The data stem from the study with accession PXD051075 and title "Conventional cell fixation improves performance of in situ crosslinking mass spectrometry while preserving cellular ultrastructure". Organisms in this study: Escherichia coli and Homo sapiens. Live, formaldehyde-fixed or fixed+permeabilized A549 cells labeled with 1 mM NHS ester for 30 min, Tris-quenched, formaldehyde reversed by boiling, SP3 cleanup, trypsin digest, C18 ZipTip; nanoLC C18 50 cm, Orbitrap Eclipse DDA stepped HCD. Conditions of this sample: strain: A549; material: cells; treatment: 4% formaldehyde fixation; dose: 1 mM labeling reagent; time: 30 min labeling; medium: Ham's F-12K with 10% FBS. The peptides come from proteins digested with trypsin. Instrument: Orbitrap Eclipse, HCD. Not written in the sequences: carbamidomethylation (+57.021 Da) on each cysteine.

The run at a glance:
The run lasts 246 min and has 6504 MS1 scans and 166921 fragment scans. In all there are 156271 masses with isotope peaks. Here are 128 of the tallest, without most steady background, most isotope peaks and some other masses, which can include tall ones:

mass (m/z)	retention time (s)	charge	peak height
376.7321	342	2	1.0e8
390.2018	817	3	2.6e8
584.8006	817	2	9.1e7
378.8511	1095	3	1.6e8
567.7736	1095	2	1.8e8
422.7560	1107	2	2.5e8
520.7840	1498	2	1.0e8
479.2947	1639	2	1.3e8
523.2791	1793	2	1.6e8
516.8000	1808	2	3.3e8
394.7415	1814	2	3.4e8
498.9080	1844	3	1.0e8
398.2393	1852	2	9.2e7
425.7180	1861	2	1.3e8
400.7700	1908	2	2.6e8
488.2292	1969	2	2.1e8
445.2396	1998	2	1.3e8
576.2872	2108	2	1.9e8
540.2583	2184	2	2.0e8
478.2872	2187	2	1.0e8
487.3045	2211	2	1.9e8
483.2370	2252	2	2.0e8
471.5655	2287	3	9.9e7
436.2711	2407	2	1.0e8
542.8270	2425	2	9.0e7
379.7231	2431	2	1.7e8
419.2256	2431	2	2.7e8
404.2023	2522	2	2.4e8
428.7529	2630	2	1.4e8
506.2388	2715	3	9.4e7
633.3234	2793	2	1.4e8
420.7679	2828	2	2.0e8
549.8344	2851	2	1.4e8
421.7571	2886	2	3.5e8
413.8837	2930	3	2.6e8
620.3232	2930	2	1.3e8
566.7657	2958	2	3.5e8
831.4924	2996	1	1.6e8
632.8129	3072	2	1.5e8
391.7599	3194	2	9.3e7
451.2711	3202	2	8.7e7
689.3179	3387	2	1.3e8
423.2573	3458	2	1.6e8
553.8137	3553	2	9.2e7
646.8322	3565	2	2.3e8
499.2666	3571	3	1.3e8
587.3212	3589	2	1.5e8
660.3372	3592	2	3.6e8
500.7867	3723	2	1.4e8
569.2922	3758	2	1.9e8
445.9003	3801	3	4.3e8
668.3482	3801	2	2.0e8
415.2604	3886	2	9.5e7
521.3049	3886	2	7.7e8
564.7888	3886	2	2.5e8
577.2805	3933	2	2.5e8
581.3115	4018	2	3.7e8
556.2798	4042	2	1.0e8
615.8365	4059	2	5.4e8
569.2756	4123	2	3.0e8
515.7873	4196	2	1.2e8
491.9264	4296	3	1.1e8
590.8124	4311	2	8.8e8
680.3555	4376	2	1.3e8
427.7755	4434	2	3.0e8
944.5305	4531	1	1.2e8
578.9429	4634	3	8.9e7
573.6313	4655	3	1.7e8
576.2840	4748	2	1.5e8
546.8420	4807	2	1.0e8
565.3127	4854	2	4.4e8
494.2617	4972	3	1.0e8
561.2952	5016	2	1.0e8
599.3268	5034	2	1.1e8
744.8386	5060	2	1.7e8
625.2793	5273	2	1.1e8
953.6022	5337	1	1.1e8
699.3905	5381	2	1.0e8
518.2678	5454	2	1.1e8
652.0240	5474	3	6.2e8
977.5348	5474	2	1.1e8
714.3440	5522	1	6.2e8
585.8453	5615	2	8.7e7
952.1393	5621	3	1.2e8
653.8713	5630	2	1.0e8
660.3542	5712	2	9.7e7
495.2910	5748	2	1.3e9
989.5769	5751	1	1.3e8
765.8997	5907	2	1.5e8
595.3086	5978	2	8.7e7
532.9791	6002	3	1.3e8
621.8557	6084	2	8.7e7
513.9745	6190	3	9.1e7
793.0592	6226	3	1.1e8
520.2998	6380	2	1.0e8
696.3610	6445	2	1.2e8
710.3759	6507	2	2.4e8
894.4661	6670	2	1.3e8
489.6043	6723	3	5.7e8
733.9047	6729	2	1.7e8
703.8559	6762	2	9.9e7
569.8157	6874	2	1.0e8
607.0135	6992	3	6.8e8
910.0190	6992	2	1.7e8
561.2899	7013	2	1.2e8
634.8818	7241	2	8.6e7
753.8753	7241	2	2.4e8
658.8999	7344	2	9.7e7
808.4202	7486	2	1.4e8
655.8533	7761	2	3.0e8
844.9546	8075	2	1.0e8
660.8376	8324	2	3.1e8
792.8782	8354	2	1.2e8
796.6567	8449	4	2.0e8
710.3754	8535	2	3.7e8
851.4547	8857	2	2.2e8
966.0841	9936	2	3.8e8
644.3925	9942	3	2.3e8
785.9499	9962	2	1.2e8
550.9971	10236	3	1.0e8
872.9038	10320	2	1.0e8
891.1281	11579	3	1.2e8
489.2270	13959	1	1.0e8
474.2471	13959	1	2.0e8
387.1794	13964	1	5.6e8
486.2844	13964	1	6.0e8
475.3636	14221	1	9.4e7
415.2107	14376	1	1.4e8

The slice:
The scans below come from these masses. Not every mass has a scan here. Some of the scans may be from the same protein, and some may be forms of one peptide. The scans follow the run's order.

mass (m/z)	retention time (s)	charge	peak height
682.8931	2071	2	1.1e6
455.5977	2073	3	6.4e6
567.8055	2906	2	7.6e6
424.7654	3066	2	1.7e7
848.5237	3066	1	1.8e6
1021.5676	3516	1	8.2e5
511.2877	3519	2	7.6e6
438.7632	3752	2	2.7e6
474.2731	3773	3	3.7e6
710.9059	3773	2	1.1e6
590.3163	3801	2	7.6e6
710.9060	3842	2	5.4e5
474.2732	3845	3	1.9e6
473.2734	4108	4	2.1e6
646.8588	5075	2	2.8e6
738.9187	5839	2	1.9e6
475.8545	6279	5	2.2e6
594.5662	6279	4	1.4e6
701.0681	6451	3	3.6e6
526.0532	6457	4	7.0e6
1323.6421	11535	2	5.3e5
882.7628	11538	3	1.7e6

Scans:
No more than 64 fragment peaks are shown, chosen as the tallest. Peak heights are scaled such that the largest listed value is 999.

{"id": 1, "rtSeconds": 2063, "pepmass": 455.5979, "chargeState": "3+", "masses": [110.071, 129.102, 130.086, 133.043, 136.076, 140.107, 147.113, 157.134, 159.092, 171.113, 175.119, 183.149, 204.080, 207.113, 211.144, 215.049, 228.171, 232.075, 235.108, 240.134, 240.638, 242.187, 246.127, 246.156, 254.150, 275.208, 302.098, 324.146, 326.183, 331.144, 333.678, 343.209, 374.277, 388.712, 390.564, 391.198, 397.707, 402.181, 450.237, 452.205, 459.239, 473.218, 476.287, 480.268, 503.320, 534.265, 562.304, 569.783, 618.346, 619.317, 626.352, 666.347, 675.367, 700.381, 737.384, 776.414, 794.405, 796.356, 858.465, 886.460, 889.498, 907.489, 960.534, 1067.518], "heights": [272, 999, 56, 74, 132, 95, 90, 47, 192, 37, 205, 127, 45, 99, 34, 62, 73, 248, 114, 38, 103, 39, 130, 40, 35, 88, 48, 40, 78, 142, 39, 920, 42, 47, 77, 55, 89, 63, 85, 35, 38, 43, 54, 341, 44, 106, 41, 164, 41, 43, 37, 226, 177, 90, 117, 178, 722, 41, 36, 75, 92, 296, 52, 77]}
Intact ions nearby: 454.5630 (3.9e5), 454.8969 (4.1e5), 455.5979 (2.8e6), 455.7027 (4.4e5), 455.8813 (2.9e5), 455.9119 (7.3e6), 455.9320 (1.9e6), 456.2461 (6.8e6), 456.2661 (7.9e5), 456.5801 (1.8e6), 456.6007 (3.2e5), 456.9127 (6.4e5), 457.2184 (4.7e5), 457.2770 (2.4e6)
Fragment assignments: 147.113 = y1 | 275.208 = y2 | 374.277 = y3 | 503.320 = y4 | 618.346 = y5 | 675.367 = y6 | 776.414 = y7 | 388.712 = y7^2+ | 889.498 = y8 | 960.534 = y9 | 562.304 = y10^2+ | 626.352 = y11^2+ | 242.187 = b2 | 476.287 = b4 | 129.102 = y1-H2O | 130.086 = y1-NH3 | 136.076 = imm Y
Rank 1: LKYALTGDEVKK, 0.90
Protein: Small ribosomal subunit protein eS4, X isoform (RPS4X, P62701) (or a close relative)
Likely also present: KVACIGAWHPAR/3 at m/z 455.91, with 175.119 = y1 | 228.171 = b2 | 246.156 = y2 | 343.209 = y3 | 459.239 = b4 | 480.268 = y4 | 666.347 = y5 | 700.381 = b7 | 737.384 = y6 | 794.405 = y7 | 886.460 = b8 | 907.489 = y8 | 1067.518 = y9

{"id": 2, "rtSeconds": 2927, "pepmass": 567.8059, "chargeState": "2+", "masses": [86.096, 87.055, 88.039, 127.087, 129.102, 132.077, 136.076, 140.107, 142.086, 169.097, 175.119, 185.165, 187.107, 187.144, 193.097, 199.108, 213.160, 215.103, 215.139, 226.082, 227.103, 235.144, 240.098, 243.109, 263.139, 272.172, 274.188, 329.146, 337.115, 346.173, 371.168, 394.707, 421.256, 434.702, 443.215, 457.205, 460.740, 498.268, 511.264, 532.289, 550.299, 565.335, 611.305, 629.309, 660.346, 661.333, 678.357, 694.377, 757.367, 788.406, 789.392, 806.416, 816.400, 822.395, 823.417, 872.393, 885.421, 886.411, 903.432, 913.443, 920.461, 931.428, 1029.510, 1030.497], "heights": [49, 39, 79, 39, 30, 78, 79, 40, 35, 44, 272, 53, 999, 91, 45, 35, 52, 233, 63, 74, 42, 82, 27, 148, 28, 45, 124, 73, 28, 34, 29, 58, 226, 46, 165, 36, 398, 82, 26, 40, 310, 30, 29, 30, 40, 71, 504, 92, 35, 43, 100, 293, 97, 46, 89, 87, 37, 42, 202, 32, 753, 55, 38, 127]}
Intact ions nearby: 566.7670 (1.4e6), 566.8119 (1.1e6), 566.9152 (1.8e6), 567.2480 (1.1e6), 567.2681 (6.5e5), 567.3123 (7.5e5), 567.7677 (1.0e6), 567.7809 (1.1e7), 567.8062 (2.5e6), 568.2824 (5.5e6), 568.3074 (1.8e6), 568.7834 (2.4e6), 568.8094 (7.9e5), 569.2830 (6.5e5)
Fragment assignments: 565.335 = y4 | 694.377 = y5 | 823.417 = y6 | 460.740 = y7^2+ | 511.264 = y8^2+ | 215.139 = b2 | 129.102 = y1-H2O | 187.144 = a2 | 611.305 = internal PEEAK(+56.03) | 86.096 = imm L/I | 136.076 = imm Y
Rank 1: ITPEEAK(+56.03)YK, 0.50; else ITPEEAKYK(+56.03), 0.20
Protein: Small ribosomal subunit protein eS4, X isoform (RPS4X, P62701), if the peptide is right

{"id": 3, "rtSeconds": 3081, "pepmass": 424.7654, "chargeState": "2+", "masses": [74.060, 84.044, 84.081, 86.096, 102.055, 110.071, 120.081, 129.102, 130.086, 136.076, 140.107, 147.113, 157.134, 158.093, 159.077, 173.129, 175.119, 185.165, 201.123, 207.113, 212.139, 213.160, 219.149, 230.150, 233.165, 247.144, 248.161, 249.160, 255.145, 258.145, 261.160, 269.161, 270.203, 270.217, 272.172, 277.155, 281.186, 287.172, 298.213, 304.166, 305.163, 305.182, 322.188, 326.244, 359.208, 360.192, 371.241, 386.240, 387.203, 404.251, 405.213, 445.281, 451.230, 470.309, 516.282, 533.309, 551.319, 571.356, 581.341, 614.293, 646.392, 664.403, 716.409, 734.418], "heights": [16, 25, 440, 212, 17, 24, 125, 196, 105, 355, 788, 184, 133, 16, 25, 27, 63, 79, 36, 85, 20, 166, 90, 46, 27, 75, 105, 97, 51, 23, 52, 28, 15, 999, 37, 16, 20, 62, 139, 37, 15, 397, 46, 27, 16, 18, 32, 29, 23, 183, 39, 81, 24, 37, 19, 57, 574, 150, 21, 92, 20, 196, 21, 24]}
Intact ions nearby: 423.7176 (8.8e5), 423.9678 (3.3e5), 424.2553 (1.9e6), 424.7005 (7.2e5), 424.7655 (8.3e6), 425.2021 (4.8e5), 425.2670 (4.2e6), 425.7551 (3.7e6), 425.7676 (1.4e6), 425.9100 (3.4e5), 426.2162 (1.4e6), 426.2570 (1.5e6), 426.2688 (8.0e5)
Fragment assignments: 147.113 = y1 | 248.161 = y2 | 305.182 = y3 | 404.251 = y4 | 551.319 = y5 | 664.403 = y6 | 298.213 = b2 | 445.281 = b3 | 129.102 = y1-H2O | 130.086 = y1-NH3 | 230.150 = y2-H2O | 287.172 = y3-H2O | 386.240 = y4-H2O | 533.309 = y5-H2O | 646.392 = y6-H2O | 281.186 = b2-NH3 | 157.134 = a1 | 270.217 = a2 | 159.077 = internal GT | 219.149 = internal FV-CO | 233.165 = internal IF-CO | 247.144 = internal FV | 258.145 = internal VGT | 261.160 = internal IF | 304.166 = internal FVG | 405.213 = internal FVGT | 74.060 = imm T | 84.081 = imm K-NH3 | 86.096 = imm L/I | 120.081 = imm F
Rank 1: K(+56.03)IFVGTK, 0.90
Protein: Small ribosomal subunit protein eS4, X isoform (RPS4X, P62701)

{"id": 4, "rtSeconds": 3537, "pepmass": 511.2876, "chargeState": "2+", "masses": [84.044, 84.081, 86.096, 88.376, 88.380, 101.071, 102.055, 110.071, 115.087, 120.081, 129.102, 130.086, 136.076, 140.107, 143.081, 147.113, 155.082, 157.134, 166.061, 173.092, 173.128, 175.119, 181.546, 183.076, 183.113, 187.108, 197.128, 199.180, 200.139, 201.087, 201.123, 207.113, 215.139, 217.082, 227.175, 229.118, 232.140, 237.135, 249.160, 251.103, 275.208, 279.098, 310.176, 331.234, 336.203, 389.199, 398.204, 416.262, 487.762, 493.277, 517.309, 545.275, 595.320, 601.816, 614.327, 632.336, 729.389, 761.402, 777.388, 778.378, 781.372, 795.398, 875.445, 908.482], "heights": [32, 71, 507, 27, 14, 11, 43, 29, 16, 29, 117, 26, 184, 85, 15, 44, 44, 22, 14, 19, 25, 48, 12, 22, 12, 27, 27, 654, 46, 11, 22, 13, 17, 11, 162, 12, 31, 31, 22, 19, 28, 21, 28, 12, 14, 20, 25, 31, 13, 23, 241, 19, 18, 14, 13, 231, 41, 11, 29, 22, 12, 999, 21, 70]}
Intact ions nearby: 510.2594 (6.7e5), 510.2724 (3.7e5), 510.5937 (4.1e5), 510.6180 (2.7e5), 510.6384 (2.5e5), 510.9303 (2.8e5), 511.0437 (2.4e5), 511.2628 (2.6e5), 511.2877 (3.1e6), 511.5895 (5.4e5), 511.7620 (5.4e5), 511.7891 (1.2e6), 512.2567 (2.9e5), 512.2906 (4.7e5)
Fragment assignments: 175.119 = y1 | 232.140 = y2 | 416.262 = y3 | 517.309 = y4 | 632.336 = y5 | 795.398 = y6 | 398.204 = y6^2+ | 908.482 = y7 | 227.175 = b2 | 614.327 = y5-H2O | 777.388 = y6-H2O | 778.378 = y6-NH3 | 389.199 = y6-H2O^2+ | 199.180 = a2 | 217.082 = internal DT | 251.103 = internal YD-CO | 279.098 = internal YD | 86.096 = imm L/I | 136.076 = imm Y
Rank 1: LIYDTK(+56.03)GR, 0.90
Protein: Small ribosomal subunit protein eS4, X isoform (RPS4X, P62701)

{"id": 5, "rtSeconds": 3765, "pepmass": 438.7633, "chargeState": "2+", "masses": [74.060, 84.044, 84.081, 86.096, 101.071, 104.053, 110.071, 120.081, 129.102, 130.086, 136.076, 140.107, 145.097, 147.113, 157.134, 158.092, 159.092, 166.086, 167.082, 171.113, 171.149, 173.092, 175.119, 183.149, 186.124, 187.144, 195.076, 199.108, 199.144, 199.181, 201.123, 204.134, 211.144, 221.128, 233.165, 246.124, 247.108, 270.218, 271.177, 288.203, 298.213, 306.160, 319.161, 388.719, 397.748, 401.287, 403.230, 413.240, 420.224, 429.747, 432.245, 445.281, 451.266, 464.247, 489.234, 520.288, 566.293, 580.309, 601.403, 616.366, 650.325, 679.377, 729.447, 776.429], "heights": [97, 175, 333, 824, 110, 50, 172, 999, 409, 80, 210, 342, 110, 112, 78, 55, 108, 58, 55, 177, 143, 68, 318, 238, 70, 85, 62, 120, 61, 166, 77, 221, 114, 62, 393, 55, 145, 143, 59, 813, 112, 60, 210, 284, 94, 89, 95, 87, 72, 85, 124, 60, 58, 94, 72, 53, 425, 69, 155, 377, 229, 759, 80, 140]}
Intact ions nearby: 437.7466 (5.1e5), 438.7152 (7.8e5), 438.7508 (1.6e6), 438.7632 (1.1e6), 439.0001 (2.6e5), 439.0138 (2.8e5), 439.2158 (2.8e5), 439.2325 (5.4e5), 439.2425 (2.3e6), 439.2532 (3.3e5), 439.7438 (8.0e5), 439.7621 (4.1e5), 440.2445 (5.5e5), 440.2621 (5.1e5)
Fragment assignments: 147.113 = y1 | 204.134 = y2 | 319.161 = y3 | 432.245 = y4 | 616.366 = y5 | 729.447 = y6 | 445.281 = b3 | 129.102 = y1-H2O | 130.086 = y1-NH3 | 186.124 = y2-H2O | 271.177 = b4-NH3^2+ | 233.165 = a2 | 413.240 = internal K(+56.03)ID | 84.081 = imm K-NH3 | 86.096 = imm L/I | 120.081 = imm F
Rank 1: FIK(+56.03)IDGK, 0.35; else FLK(+56.03)IDGK, 0.35
Protein: Small ribosomal subunit protein eS4, X isoform (RPS4X, P62701) (or a close relative), if the peptide is right

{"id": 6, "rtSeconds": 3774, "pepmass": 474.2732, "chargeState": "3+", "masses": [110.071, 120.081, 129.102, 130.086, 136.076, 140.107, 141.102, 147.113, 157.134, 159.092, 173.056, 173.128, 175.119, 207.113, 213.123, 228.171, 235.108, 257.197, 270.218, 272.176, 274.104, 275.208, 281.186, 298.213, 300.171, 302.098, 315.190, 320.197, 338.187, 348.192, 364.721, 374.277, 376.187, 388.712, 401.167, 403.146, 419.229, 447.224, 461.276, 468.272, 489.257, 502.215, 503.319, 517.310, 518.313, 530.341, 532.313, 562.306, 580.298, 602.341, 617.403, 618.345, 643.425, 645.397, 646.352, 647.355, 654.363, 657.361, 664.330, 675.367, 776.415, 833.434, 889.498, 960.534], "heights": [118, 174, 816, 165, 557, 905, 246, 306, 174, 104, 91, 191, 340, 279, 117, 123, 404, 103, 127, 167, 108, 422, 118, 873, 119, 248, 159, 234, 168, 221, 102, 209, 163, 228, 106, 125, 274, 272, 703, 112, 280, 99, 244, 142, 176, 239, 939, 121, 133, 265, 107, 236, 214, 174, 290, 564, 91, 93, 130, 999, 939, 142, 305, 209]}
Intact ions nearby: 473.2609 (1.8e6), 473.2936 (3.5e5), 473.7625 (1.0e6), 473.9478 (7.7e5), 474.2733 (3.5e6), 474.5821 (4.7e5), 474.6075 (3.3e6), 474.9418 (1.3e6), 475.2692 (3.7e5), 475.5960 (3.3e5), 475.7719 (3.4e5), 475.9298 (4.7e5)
Relative to scan 1, this peptide measures about 56.03 Da heavier. Shared peaks include that scan's y4, y5, y6, y7, y7^2+, y8, y9 and y10^2+. Moved by the same mass, divided by the ion's charge: scan 1's b2 to 298.213, b4 to 532.313, y11^2+ to 654.363.
Fragment assignments: 147.113 = y1 | 275.208 = y2 | 374.277 = y3 | 503.319 = y4 | 618.345 = y5 | 675.367 = y6 | 338.187 = y6^2+ | 776.415 = y7 | 388.712 = y7^2+ | 889.498 = y8 | 960.534 = y9 | 562.306 = y10^2+ | 654.363 = y11^2+ | 298.213 = b2 | 461.276 = b3 | 532.313 = b4 | 645.397 = b5 | 129.102 = y1-H2O | 130.086 = y1-NH3 | 257.197 = y2-H2O | 657.361 = y6-H2O | 281.186 = b2-NH3 | 364.721 = b6-H2O^2+ | 270.218 = a2 | 617.403 = a5 | 468.272 = precursor-H2O^3+ | 173.056 = internal GD | 207.113 = internal YA-CO | 228.171 = internal VK | 235.108 = internal YA | 274.104 = internal TGD | 302.098 = internal GDE | 320.197 = internal K(+56.03)Y-CO | 348.192 = internal K(+56.03)Y | 401.167 = internal GDEV | 403.146 = internal TGDE | 419.229 = internal K(+56.03)YA | 136.076 = imm Y
Rank 1: LK(+56.03)YALTGDEVKK, 0.90
Protein: Small ribosomal subunit protein eS4, X isoform (RPS4X, P62701) (or a close relative)

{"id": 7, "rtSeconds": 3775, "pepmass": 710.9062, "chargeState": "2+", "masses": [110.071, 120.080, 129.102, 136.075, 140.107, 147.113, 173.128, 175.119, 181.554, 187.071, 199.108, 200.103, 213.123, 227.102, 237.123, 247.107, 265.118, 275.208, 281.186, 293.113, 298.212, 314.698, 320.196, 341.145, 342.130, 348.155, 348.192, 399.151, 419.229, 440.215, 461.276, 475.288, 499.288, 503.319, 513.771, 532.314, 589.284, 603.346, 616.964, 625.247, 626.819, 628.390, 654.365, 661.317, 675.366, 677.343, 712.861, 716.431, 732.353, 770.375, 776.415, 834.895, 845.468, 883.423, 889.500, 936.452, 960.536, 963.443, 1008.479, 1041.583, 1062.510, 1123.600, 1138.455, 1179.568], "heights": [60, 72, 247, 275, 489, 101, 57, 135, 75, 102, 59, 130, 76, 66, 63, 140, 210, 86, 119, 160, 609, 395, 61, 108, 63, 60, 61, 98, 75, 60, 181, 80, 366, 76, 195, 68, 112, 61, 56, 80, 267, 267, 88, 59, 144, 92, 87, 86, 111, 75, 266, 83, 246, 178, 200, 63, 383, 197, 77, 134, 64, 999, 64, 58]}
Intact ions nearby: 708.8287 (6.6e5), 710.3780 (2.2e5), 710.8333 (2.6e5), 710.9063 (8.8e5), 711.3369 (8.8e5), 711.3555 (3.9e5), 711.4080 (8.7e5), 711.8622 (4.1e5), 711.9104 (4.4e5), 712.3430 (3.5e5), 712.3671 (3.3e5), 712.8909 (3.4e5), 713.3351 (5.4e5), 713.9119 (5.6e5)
The same neutral mass as scan 6, at another charge and at about the same time. Shared peaks include that scan's y1, y2, y4, y6, y7, y8, y9 and y11^2+.
Fragment assignments: 147.113 = y1 | 275.208 = y2 | 503.319 = y4 | 675.366 = y6 | 776.415 = y7 | 889.500 = y8 | 960.536 = y9 | 1123.600 = y10 | 654.365 = y11^2+ | 298.212 = b2 | 461.276 = b3 | 532.314 = b4 | 129.102 = y1-H2O | 281.186 = b2-NH3 | 348.192 = internal YAL | 419.229 = internal K(+56.03)YA | 136.075 = imm Y
Rank 1: LK(+56.03)YALTGDEVKK, 0.90
Protein: Small ribosomal subunit protein eS4, X isoform (RPS4X, P62701) (or a close relative)

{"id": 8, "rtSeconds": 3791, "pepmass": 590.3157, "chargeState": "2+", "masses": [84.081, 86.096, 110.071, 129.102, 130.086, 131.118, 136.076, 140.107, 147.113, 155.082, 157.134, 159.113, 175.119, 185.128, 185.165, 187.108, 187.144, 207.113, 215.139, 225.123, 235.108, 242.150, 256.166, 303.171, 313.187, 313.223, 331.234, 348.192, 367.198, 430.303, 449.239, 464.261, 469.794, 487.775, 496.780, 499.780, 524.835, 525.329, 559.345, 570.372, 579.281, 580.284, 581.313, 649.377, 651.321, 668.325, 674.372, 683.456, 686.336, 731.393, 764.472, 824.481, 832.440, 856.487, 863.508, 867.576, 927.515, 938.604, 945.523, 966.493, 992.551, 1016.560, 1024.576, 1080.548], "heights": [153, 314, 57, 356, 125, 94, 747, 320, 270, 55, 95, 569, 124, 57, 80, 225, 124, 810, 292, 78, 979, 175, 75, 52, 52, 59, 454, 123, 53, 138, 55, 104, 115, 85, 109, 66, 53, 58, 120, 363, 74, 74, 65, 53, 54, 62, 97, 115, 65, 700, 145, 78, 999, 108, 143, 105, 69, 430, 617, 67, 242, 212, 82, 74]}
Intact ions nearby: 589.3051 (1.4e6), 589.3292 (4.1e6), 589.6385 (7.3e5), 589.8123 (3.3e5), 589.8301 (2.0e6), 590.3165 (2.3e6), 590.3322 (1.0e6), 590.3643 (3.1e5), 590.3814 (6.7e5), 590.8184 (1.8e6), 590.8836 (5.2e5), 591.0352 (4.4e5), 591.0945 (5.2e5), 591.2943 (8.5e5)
Fragment assignments: 147.113 = y1 | 331.234 = y2 | 430.303 = y3 | 559.345 = y4 | 674.372 = y5 | 731.393 = y6 | 832.440 = y7 | 945.523 = y8 | 1016.560 = y9 | 235.108 = b2 | 348.192 = b3 | 449.239 = b4 | 129.102 = y1-H2O | 130.086 = y1-NH3 | 313.223 = y2-H2O | 927.515 = y8-H2O | 464.261 = y8-H2O^2+ | 499.780 = y9-H2O^2+ | 207.113 = a2 | 581.313 = precursor-H2O^2+ | 157.134 = internal AL-CO | 185.128 = internal AL | 187.144 = internal LT-CO | 215.139 = internal LT | 84.081 = imm K-NH3 | 86.096 = imm L/I | 136.076 = imm Y
Rank 1: YALTGDEVK(+56.03)K, 0.90
Protein: Small ribosomal subunit protein eS4, X isoform (RPS4X, P62701) (or a close relative)

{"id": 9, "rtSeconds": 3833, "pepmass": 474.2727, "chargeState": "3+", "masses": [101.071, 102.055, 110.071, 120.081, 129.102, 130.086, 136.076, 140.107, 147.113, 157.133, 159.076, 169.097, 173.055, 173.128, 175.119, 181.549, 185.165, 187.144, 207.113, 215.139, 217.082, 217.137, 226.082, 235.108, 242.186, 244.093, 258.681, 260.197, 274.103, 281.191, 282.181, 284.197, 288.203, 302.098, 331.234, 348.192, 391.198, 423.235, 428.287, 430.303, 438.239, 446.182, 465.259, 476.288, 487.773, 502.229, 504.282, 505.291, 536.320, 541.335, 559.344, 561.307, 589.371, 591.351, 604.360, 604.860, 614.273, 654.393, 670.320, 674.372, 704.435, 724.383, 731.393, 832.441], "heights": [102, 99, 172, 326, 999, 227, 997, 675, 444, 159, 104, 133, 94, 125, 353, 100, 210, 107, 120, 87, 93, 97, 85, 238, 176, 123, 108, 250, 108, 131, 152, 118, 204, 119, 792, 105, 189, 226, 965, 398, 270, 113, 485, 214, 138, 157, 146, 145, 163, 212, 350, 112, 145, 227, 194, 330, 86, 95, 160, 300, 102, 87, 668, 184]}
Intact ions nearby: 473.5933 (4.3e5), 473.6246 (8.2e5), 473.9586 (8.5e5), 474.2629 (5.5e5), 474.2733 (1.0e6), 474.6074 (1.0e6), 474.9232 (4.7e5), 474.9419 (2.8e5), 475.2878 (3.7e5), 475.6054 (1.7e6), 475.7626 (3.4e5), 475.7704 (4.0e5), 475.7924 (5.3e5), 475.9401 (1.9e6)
Relative to scan 1, this peptide measures about 56.02 Da heavier. Shared peaks include scan 1's b2, b4 and y1. Moved by the same mass: scan 1's y2 to 331.234, y3 to 430.303, y4 to 559.344, y5 to 674.372, y6 to 731.393.
Fragment assignments: 147.113 = y1 | 331.234 = y2 | 430.303 = y3 | 559.344 = y4 | 674.372 = y5 | 731.393 = y6 | 832.441 = y7 | 242.186 = b2 | 476.288 = b4 | 589.371 = b5 | 129.102 = y1-H2O | 130.086 = y1-NH3 | 541.335 = y4-H2O | 274.103 = internal TGD | 302.098 = internal GDE | 348.192 = internal YAL | 102.055 = imm E | 136.076 = imm Y
Rank 1: LKYALTGDEVK(+56.03)K, 0.90
Protein: Small ribosomal subunit protein eS4, X isoform (RPS4X, P62701) (or a close relative)

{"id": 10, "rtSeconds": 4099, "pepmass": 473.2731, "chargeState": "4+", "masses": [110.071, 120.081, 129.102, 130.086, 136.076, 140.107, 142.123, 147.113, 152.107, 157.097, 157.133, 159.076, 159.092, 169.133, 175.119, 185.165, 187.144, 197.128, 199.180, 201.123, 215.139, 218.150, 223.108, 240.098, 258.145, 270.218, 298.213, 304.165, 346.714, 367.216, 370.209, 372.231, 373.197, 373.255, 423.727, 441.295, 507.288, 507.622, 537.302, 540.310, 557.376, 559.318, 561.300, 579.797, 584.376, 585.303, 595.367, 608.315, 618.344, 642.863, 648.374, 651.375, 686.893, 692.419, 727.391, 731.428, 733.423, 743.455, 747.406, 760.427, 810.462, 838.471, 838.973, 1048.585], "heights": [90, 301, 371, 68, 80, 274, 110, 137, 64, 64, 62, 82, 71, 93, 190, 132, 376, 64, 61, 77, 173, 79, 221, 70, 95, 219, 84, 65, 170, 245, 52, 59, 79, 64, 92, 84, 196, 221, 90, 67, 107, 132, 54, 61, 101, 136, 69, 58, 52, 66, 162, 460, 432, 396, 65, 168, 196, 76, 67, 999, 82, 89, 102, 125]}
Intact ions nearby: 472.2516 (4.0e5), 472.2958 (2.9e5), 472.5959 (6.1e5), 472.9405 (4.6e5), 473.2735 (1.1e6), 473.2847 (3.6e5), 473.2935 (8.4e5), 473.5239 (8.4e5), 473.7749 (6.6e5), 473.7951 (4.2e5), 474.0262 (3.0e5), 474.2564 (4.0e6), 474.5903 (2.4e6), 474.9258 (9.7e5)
Fragment assignments: 175.119 = y1 | 1048.585 = y9 | 651.375 = y11^2+ | 686.893 = y12^2+ | 760.427 = y13^2+ | 507.288 = y13^3+ | 540.310 = y14^3+ | 838.471 = y15^2+ | 559.318 = y15^3+ | 215.139 = b2 | 642.863 = y11-NH3^2+ | 197.128 = b2-H2O | 187.144 = a2 | 258.145 = internal TGV | 304.165 = internal GVF | 110.071 = imm H | 120.081 = imm F | 507.622 = y13^3+ iso1 | 838.973 = y15^2+ iso1
Rank 1: LTGVFAPRPSTGPHK(+56.03)LR, 0.35
Protein: Small ribosomal subunit protein eS4, X isoform (RPS4X, P62701) (or a close relative), if the peptide is right

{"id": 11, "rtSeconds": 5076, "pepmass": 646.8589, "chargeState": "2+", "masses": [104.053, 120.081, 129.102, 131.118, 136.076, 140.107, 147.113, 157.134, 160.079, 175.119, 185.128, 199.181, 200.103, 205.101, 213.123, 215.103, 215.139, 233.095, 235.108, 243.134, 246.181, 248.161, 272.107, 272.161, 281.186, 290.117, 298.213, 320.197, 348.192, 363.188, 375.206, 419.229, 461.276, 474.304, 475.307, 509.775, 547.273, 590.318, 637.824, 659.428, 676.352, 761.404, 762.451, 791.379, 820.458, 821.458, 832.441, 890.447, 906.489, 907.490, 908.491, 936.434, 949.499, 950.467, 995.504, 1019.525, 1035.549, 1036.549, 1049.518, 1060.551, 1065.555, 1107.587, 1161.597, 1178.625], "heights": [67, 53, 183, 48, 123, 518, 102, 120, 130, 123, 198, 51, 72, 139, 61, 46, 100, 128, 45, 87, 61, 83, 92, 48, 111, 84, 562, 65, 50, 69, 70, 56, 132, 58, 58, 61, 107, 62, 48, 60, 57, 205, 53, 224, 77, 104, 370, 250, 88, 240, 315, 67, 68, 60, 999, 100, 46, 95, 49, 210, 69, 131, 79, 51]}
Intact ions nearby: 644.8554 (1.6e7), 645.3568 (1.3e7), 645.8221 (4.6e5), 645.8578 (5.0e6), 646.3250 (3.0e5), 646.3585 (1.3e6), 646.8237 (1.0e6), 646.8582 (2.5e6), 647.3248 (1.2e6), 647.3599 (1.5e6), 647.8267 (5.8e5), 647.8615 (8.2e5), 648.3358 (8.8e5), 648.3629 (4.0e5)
Relative to scan 6, this peptide measures about 128.09 Da lighter. The peaks in common include that scan's b2, b3 and y1. Moved by the same mass, divided by the ion's charge: scan 6's y3 to 246.181 (y2 here), y6 to 547.273 (y5 here), y8 to 761.404 (y7 here), y9 to 832.441 (y8 here), y11^2+ to 590.318 (y10^2+ here).
Fragment assignments: 147.113 = y1 | 246.181 = y2 | 547.273 = y5 | 761.404 = y7 | 832.441 = y8 | 995.504 = y9 | 590.318 = y10^2+ | 298.213 = b2 | 461.276 = b3 | 129.102 = y1-H2O | 281.186 = b2-NH3 | 272.161 = internal LTG | 348.192 = internal YAL | 419.229 = internal K(+56.03)YA | 136.076 = imm Y
Rank 1: LK(+56.03)YALTGDEVK, 0.90
Protein: Small ribosomal subunit protein eS4, X isoform (RPS4X, P62701) (or a close relative)

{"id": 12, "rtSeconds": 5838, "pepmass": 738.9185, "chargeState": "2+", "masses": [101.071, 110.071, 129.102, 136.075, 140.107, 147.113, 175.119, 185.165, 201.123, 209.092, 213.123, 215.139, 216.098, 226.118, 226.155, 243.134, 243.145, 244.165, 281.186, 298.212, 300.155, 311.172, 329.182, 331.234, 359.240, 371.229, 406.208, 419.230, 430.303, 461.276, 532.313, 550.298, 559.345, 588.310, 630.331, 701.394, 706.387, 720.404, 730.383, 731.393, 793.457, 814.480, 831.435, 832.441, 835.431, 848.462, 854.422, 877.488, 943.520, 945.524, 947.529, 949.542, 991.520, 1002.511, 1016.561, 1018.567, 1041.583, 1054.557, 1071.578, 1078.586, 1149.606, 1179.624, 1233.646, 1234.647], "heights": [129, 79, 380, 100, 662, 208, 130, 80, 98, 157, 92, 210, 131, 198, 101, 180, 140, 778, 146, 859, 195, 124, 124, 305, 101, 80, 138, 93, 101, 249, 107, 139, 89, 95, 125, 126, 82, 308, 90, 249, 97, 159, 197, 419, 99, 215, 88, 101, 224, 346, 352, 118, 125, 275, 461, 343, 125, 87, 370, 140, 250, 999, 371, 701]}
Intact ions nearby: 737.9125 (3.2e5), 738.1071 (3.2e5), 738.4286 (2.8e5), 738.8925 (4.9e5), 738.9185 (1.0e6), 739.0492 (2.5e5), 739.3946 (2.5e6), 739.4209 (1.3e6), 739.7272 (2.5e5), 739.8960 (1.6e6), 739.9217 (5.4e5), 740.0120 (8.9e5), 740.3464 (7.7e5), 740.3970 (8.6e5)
Relative to scan 7, the neutral mass is about 56.02 Da heavier. The peaks in common include that scan's b2, b3, b4 and y1. Moved by the same mass: scan 7's y2 to 331.234, y4 to 559.345, y6 to 731.393, y7 to 832.441, y8 to 945.524.
Fragment assignments: 147.113 = y1 | 331.234 = y2 | 430.303 = y3 | 559.345 = y4 | 731.393 = y6 | 832.441 = y7 | 945.524 = y8 | 1016.561 = y9 | 1179.624 = y10 | 298.212 = b2 | 461.276 = b3 | 532.313 = b4 | 129.102 = y1-H2O | 281.186 = b2-NH3 | 419.230 = internal K(+56.03)YA | 136.075 = imm Y
Rank 1: LK(+56.03)YALTGDEVK(+56.03)K, 0.90
Protein: Small ribosomal subunit protein eS4, X isoform (RPS4X, P62701) (or a close relative)

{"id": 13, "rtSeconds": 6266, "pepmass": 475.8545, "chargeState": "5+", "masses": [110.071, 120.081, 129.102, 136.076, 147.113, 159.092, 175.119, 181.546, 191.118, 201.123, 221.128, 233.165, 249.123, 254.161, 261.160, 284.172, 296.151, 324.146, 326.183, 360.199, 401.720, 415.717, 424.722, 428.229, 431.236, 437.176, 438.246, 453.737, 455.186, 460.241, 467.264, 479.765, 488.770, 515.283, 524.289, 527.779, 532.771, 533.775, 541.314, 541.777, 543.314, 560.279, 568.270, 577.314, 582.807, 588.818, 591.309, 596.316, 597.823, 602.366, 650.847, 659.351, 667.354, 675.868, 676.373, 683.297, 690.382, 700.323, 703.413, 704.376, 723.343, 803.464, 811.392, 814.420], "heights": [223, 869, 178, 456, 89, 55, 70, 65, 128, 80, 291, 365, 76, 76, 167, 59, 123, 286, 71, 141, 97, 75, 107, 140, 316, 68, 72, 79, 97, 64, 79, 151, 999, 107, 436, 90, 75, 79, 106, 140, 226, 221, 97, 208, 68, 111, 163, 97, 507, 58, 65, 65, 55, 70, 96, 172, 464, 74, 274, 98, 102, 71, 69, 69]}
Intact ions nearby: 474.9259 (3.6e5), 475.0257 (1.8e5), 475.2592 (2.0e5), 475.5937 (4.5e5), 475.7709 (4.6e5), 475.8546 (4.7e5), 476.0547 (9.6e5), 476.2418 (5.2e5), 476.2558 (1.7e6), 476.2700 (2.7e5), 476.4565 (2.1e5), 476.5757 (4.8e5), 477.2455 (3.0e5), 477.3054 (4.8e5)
Fragment assignments: 147.113 = y1 | 284.172 = y2 | 191.118 = y3^2+ | 438.246 = y4 | 488.770 = y9^2+ | 326.183 = y9^3+ | 524.289 = y10^2+ | 597.823 = y11^2+ | 675.868 = y13^2+ | 324.146 = b2 | 455.186 = b3 | 568.270 = b4 | 683.297 = b5 | 811.392 = b6 | 541.777 = b9^2+ | 591.309 = b10^2+ | 129.102 = y1-H2O | 431.236 = y8-H2O^2+ | 479.765 = y9-H2O^2+ | 515.283 = y10-H2O^2+ | 588.818 = y11-H2O^2+ | 667.354 = y13-NH3^2+ | 437.176 = b3-H2O | 453.737 = b7-H2O^2+ | 532.771 = b9-H2O^2+ | 296.151 = a2 | 254.161 = internal PR | 596.316 = internal PRPSTG | 110.071 = imm H | 120.081 = imm F | 159.092 = imm W | 676.373 = y13^2+ iso1
Rank 1: HWMLDKLTGVFAPRPSTGPHK, 0.99
Protein: Small ribosomal subunit protein eS4, X isoform (RPS4X, P62701) (or a close relative)

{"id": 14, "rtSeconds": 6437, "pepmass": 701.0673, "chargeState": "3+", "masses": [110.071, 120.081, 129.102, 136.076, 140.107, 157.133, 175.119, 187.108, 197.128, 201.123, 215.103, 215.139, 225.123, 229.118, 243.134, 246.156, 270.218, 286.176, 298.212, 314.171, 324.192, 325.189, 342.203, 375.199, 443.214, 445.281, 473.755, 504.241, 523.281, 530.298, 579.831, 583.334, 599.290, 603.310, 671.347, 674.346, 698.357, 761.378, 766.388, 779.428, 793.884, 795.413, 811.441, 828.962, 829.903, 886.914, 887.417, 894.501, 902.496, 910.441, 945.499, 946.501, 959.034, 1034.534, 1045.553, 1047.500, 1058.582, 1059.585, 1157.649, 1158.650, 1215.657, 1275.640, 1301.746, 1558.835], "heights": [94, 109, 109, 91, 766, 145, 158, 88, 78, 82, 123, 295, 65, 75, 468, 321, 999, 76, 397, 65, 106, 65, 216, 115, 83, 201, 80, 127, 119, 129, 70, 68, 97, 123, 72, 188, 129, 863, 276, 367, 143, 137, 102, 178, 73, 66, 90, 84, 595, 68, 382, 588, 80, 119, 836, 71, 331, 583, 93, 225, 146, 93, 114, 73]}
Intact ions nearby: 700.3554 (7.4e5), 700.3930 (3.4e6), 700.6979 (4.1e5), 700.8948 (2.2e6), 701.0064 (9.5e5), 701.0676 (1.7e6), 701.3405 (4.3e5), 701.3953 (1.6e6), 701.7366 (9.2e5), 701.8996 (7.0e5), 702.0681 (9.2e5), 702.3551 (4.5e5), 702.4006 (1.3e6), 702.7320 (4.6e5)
Fragment assignments: 175.119 = y1 | 246.156 = y2 | 599.290 = y5 | 698.357 = y6 | 811.441 = y7 | 1045.553 = y9 | 523.281 = y9^2+ | 1215.657 = y11 | 779.428 = y14^2+ | 828.962 = y15^2+ | 902.496 = y16^2+ | 959.034 = y17^2+ | 298.212 = b2 | 445.281 = b3 | 157.133 = a1 | 270.218 = a2 | 201.123 = internal VT | 286.176 = internal TK(+56.03) | 110.071 = imm H | 120.081 = imm F
Rank 1: K(+56.03)IFVGTK(+56.03)GIPHLVTHDAR, 0.90
Protein: Small ribosomal subunit protein eS4, X isoform (RPS4X, P62701)

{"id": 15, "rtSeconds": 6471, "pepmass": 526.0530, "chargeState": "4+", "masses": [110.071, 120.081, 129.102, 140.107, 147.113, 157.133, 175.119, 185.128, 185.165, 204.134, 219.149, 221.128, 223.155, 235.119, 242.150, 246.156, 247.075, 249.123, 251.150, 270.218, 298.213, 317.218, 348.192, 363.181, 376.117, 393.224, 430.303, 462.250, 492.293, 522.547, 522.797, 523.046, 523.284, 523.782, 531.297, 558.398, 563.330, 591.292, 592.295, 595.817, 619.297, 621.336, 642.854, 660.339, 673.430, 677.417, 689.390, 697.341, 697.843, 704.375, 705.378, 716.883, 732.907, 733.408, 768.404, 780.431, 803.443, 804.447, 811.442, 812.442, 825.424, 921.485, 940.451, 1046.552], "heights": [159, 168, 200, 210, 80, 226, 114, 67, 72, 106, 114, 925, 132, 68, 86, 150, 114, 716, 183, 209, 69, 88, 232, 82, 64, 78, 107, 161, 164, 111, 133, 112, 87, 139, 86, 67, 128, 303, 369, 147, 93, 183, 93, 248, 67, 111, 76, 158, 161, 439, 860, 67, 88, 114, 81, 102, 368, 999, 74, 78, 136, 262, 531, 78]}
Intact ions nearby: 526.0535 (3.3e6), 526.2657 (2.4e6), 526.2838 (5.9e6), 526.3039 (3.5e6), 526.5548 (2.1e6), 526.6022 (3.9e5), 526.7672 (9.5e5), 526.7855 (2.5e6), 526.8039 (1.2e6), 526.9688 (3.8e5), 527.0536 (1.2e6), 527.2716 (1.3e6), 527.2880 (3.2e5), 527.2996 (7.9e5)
The same neutral mass and time as scan 14, whose b2, y2, y7 and y9^2+ recur. So this is probably the same peptide, though this scan can't settle it alone.
Fragment assignments: no ion series assigned
Rank 1: no confident match

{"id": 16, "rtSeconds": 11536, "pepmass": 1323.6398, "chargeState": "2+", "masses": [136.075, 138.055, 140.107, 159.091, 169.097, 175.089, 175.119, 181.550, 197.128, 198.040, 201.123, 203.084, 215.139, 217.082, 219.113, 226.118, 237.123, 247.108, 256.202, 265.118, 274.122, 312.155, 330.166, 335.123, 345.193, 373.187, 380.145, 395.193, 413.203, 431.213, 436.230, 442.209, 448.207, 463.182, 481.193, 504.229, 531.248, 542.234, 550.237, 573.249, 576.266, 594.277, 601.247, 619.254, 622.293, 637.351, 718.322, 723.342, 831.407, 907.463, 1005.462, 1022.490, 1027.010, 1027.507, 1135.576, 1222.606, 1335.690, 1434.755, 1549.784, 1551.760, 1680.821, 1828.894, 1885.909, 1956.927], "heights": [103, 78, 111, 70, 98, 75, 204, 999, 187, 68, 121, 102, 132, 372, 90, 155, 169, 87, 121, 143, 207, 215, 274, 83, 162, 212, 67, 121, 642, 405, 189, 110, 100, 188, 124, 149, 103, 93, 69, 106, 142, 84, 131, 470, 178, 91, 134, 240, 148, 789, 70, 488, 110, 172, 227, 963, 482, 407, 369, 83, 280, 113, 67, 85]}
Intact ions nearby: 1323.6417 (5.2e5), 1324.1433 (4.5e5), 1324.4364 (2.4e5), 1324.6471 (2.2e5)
Fragment assignments: 175.119 = y1 | 436.230 = y3 | 622.293 = y5 | 723.342 = y6 | 907.463 = y7 | 1022.490 = y8 | 1135.576 = y9 | 1222.606 = y10 | 1335.690 = y11 | 1434.755 = y12 | 1549.784 = y13 | 1680.821 = y14 | 1027.010 = y18^2+ | 217.082 = b2 | 330.166 = b3 | 431.213 = b4 | 594.277 = b5 | 1005.462 = y8-NH3 | 312.155 = b3-H2O | 413.203 = b4-H2O | 576.266 = b5-H2O | 169.097 = internal PA | 197.128 = internal IT-H2O | 201.123 = internal IS | 215.139 = internal IT | 226.118 = internal PAG | 237.123 = internal TY-CO | 247.108 = internal TY-H2O | 265.118 = internal TY | 373.187 = internal PAGF | 504.229 = internal PAGFM | 619.254 = internal PAGFMD | 136.075 = imm Y | 1027.507 = y18^2+ iso1
Rank 1: TDITYPAGFMDVISIDK(+56.03)TGENFR, 0.90
Protein: Small ribosomal subunit protein eS4, X isoform (RPS4X, P62701)

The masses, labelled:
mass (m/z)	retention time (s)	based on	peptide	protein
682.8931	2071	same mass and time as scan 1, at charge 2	LKYALTGDEVKK	RPS4X (or a close relative)
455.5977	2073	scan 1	LKYALTGDEVKK	RPS4X (or a close relative)
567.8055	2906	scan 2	ITPEEAK(+56.03)YK (uncertain)	RPS4X, if the peptide is right
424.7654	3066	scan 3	K(+56.03)IFVGTK	RPS4X
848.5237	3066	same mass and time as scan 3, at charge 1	K(+56.03)IFVGTK	RPS4X
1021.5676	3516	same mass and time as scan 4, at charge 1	LIYDTK(+56.03)GR	RPS4X
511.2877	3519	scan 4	LIYDTK(+56.03)GR	RPS4X
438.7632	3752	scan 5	FIK(+56.03)IDGK (only a guess)	RPS4X (or a close relative), if the peptide is right
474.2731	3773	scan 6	LK(+56.03)YALTGDEVKK	RPS4X (or a close relative)
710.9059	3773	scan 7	LK(+56.03)YALTGDEVKK	RPS4X (or a close relative)
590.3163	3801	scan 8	YALTGDEVK(+56.03)K	RPS4X (or a close relative)
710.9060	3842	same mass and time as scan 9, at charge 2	LKYALTGDEVK(+56.03)K	RPS4X (or a close relative)
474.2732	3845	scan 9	LKYALTGDEVK(+56.03)K	RPS4X (or a close relative)
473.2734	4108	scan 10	LTGVFAPRPSTGPHK(+56.03)LR (only a guess)	RPS4X (or a close relative), if the peptide is right
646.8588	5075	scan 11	LK(+56.03)YALTGDEVK	RPS4X (or a close relative)
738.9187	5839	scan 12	LK(+56.03)YALTGDEVK(+56.03)K	RPS4X (or a close relative)
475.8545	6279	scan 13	HWMLDKLTGVFAPRPSTGPHK	RPS4X (or a close relative)
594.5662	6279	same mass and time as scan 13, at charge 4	HWMLDKLTGVFAPRPSTGPHK	RPS4X (or a close relative)
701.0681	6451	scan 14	K(+56.03)IFVGTK(+56.03)GIPHLVTHDAR	RPS4X
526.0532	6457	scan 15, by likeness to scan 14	K(+56.03)IFVGTK(+56.03)GIPHLVTHDAR	RPS4X
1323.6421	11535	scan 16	TDITYPAGFMDVISIDK(+56.03)TGENFR	RPS4X
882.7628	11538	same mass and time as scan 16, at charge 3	TDITYPAGFMDVISIDK(+56.03)TGENFR	RPS4X

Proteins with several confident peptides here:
- Scans 1, 3, 4, 6, 7, 8, 9, 11, 12, 13, 14 and 16: 8 peptides of Small ribosomal subunit protein eS4, X isoform (RPS4X, P62701). These scans cover residues 17-37, 52-63, 78-108 and 128-145 of its 263 residues. 4 of the peptides could also come from a close relative. Scans 2, 5 and 10 may belong here too.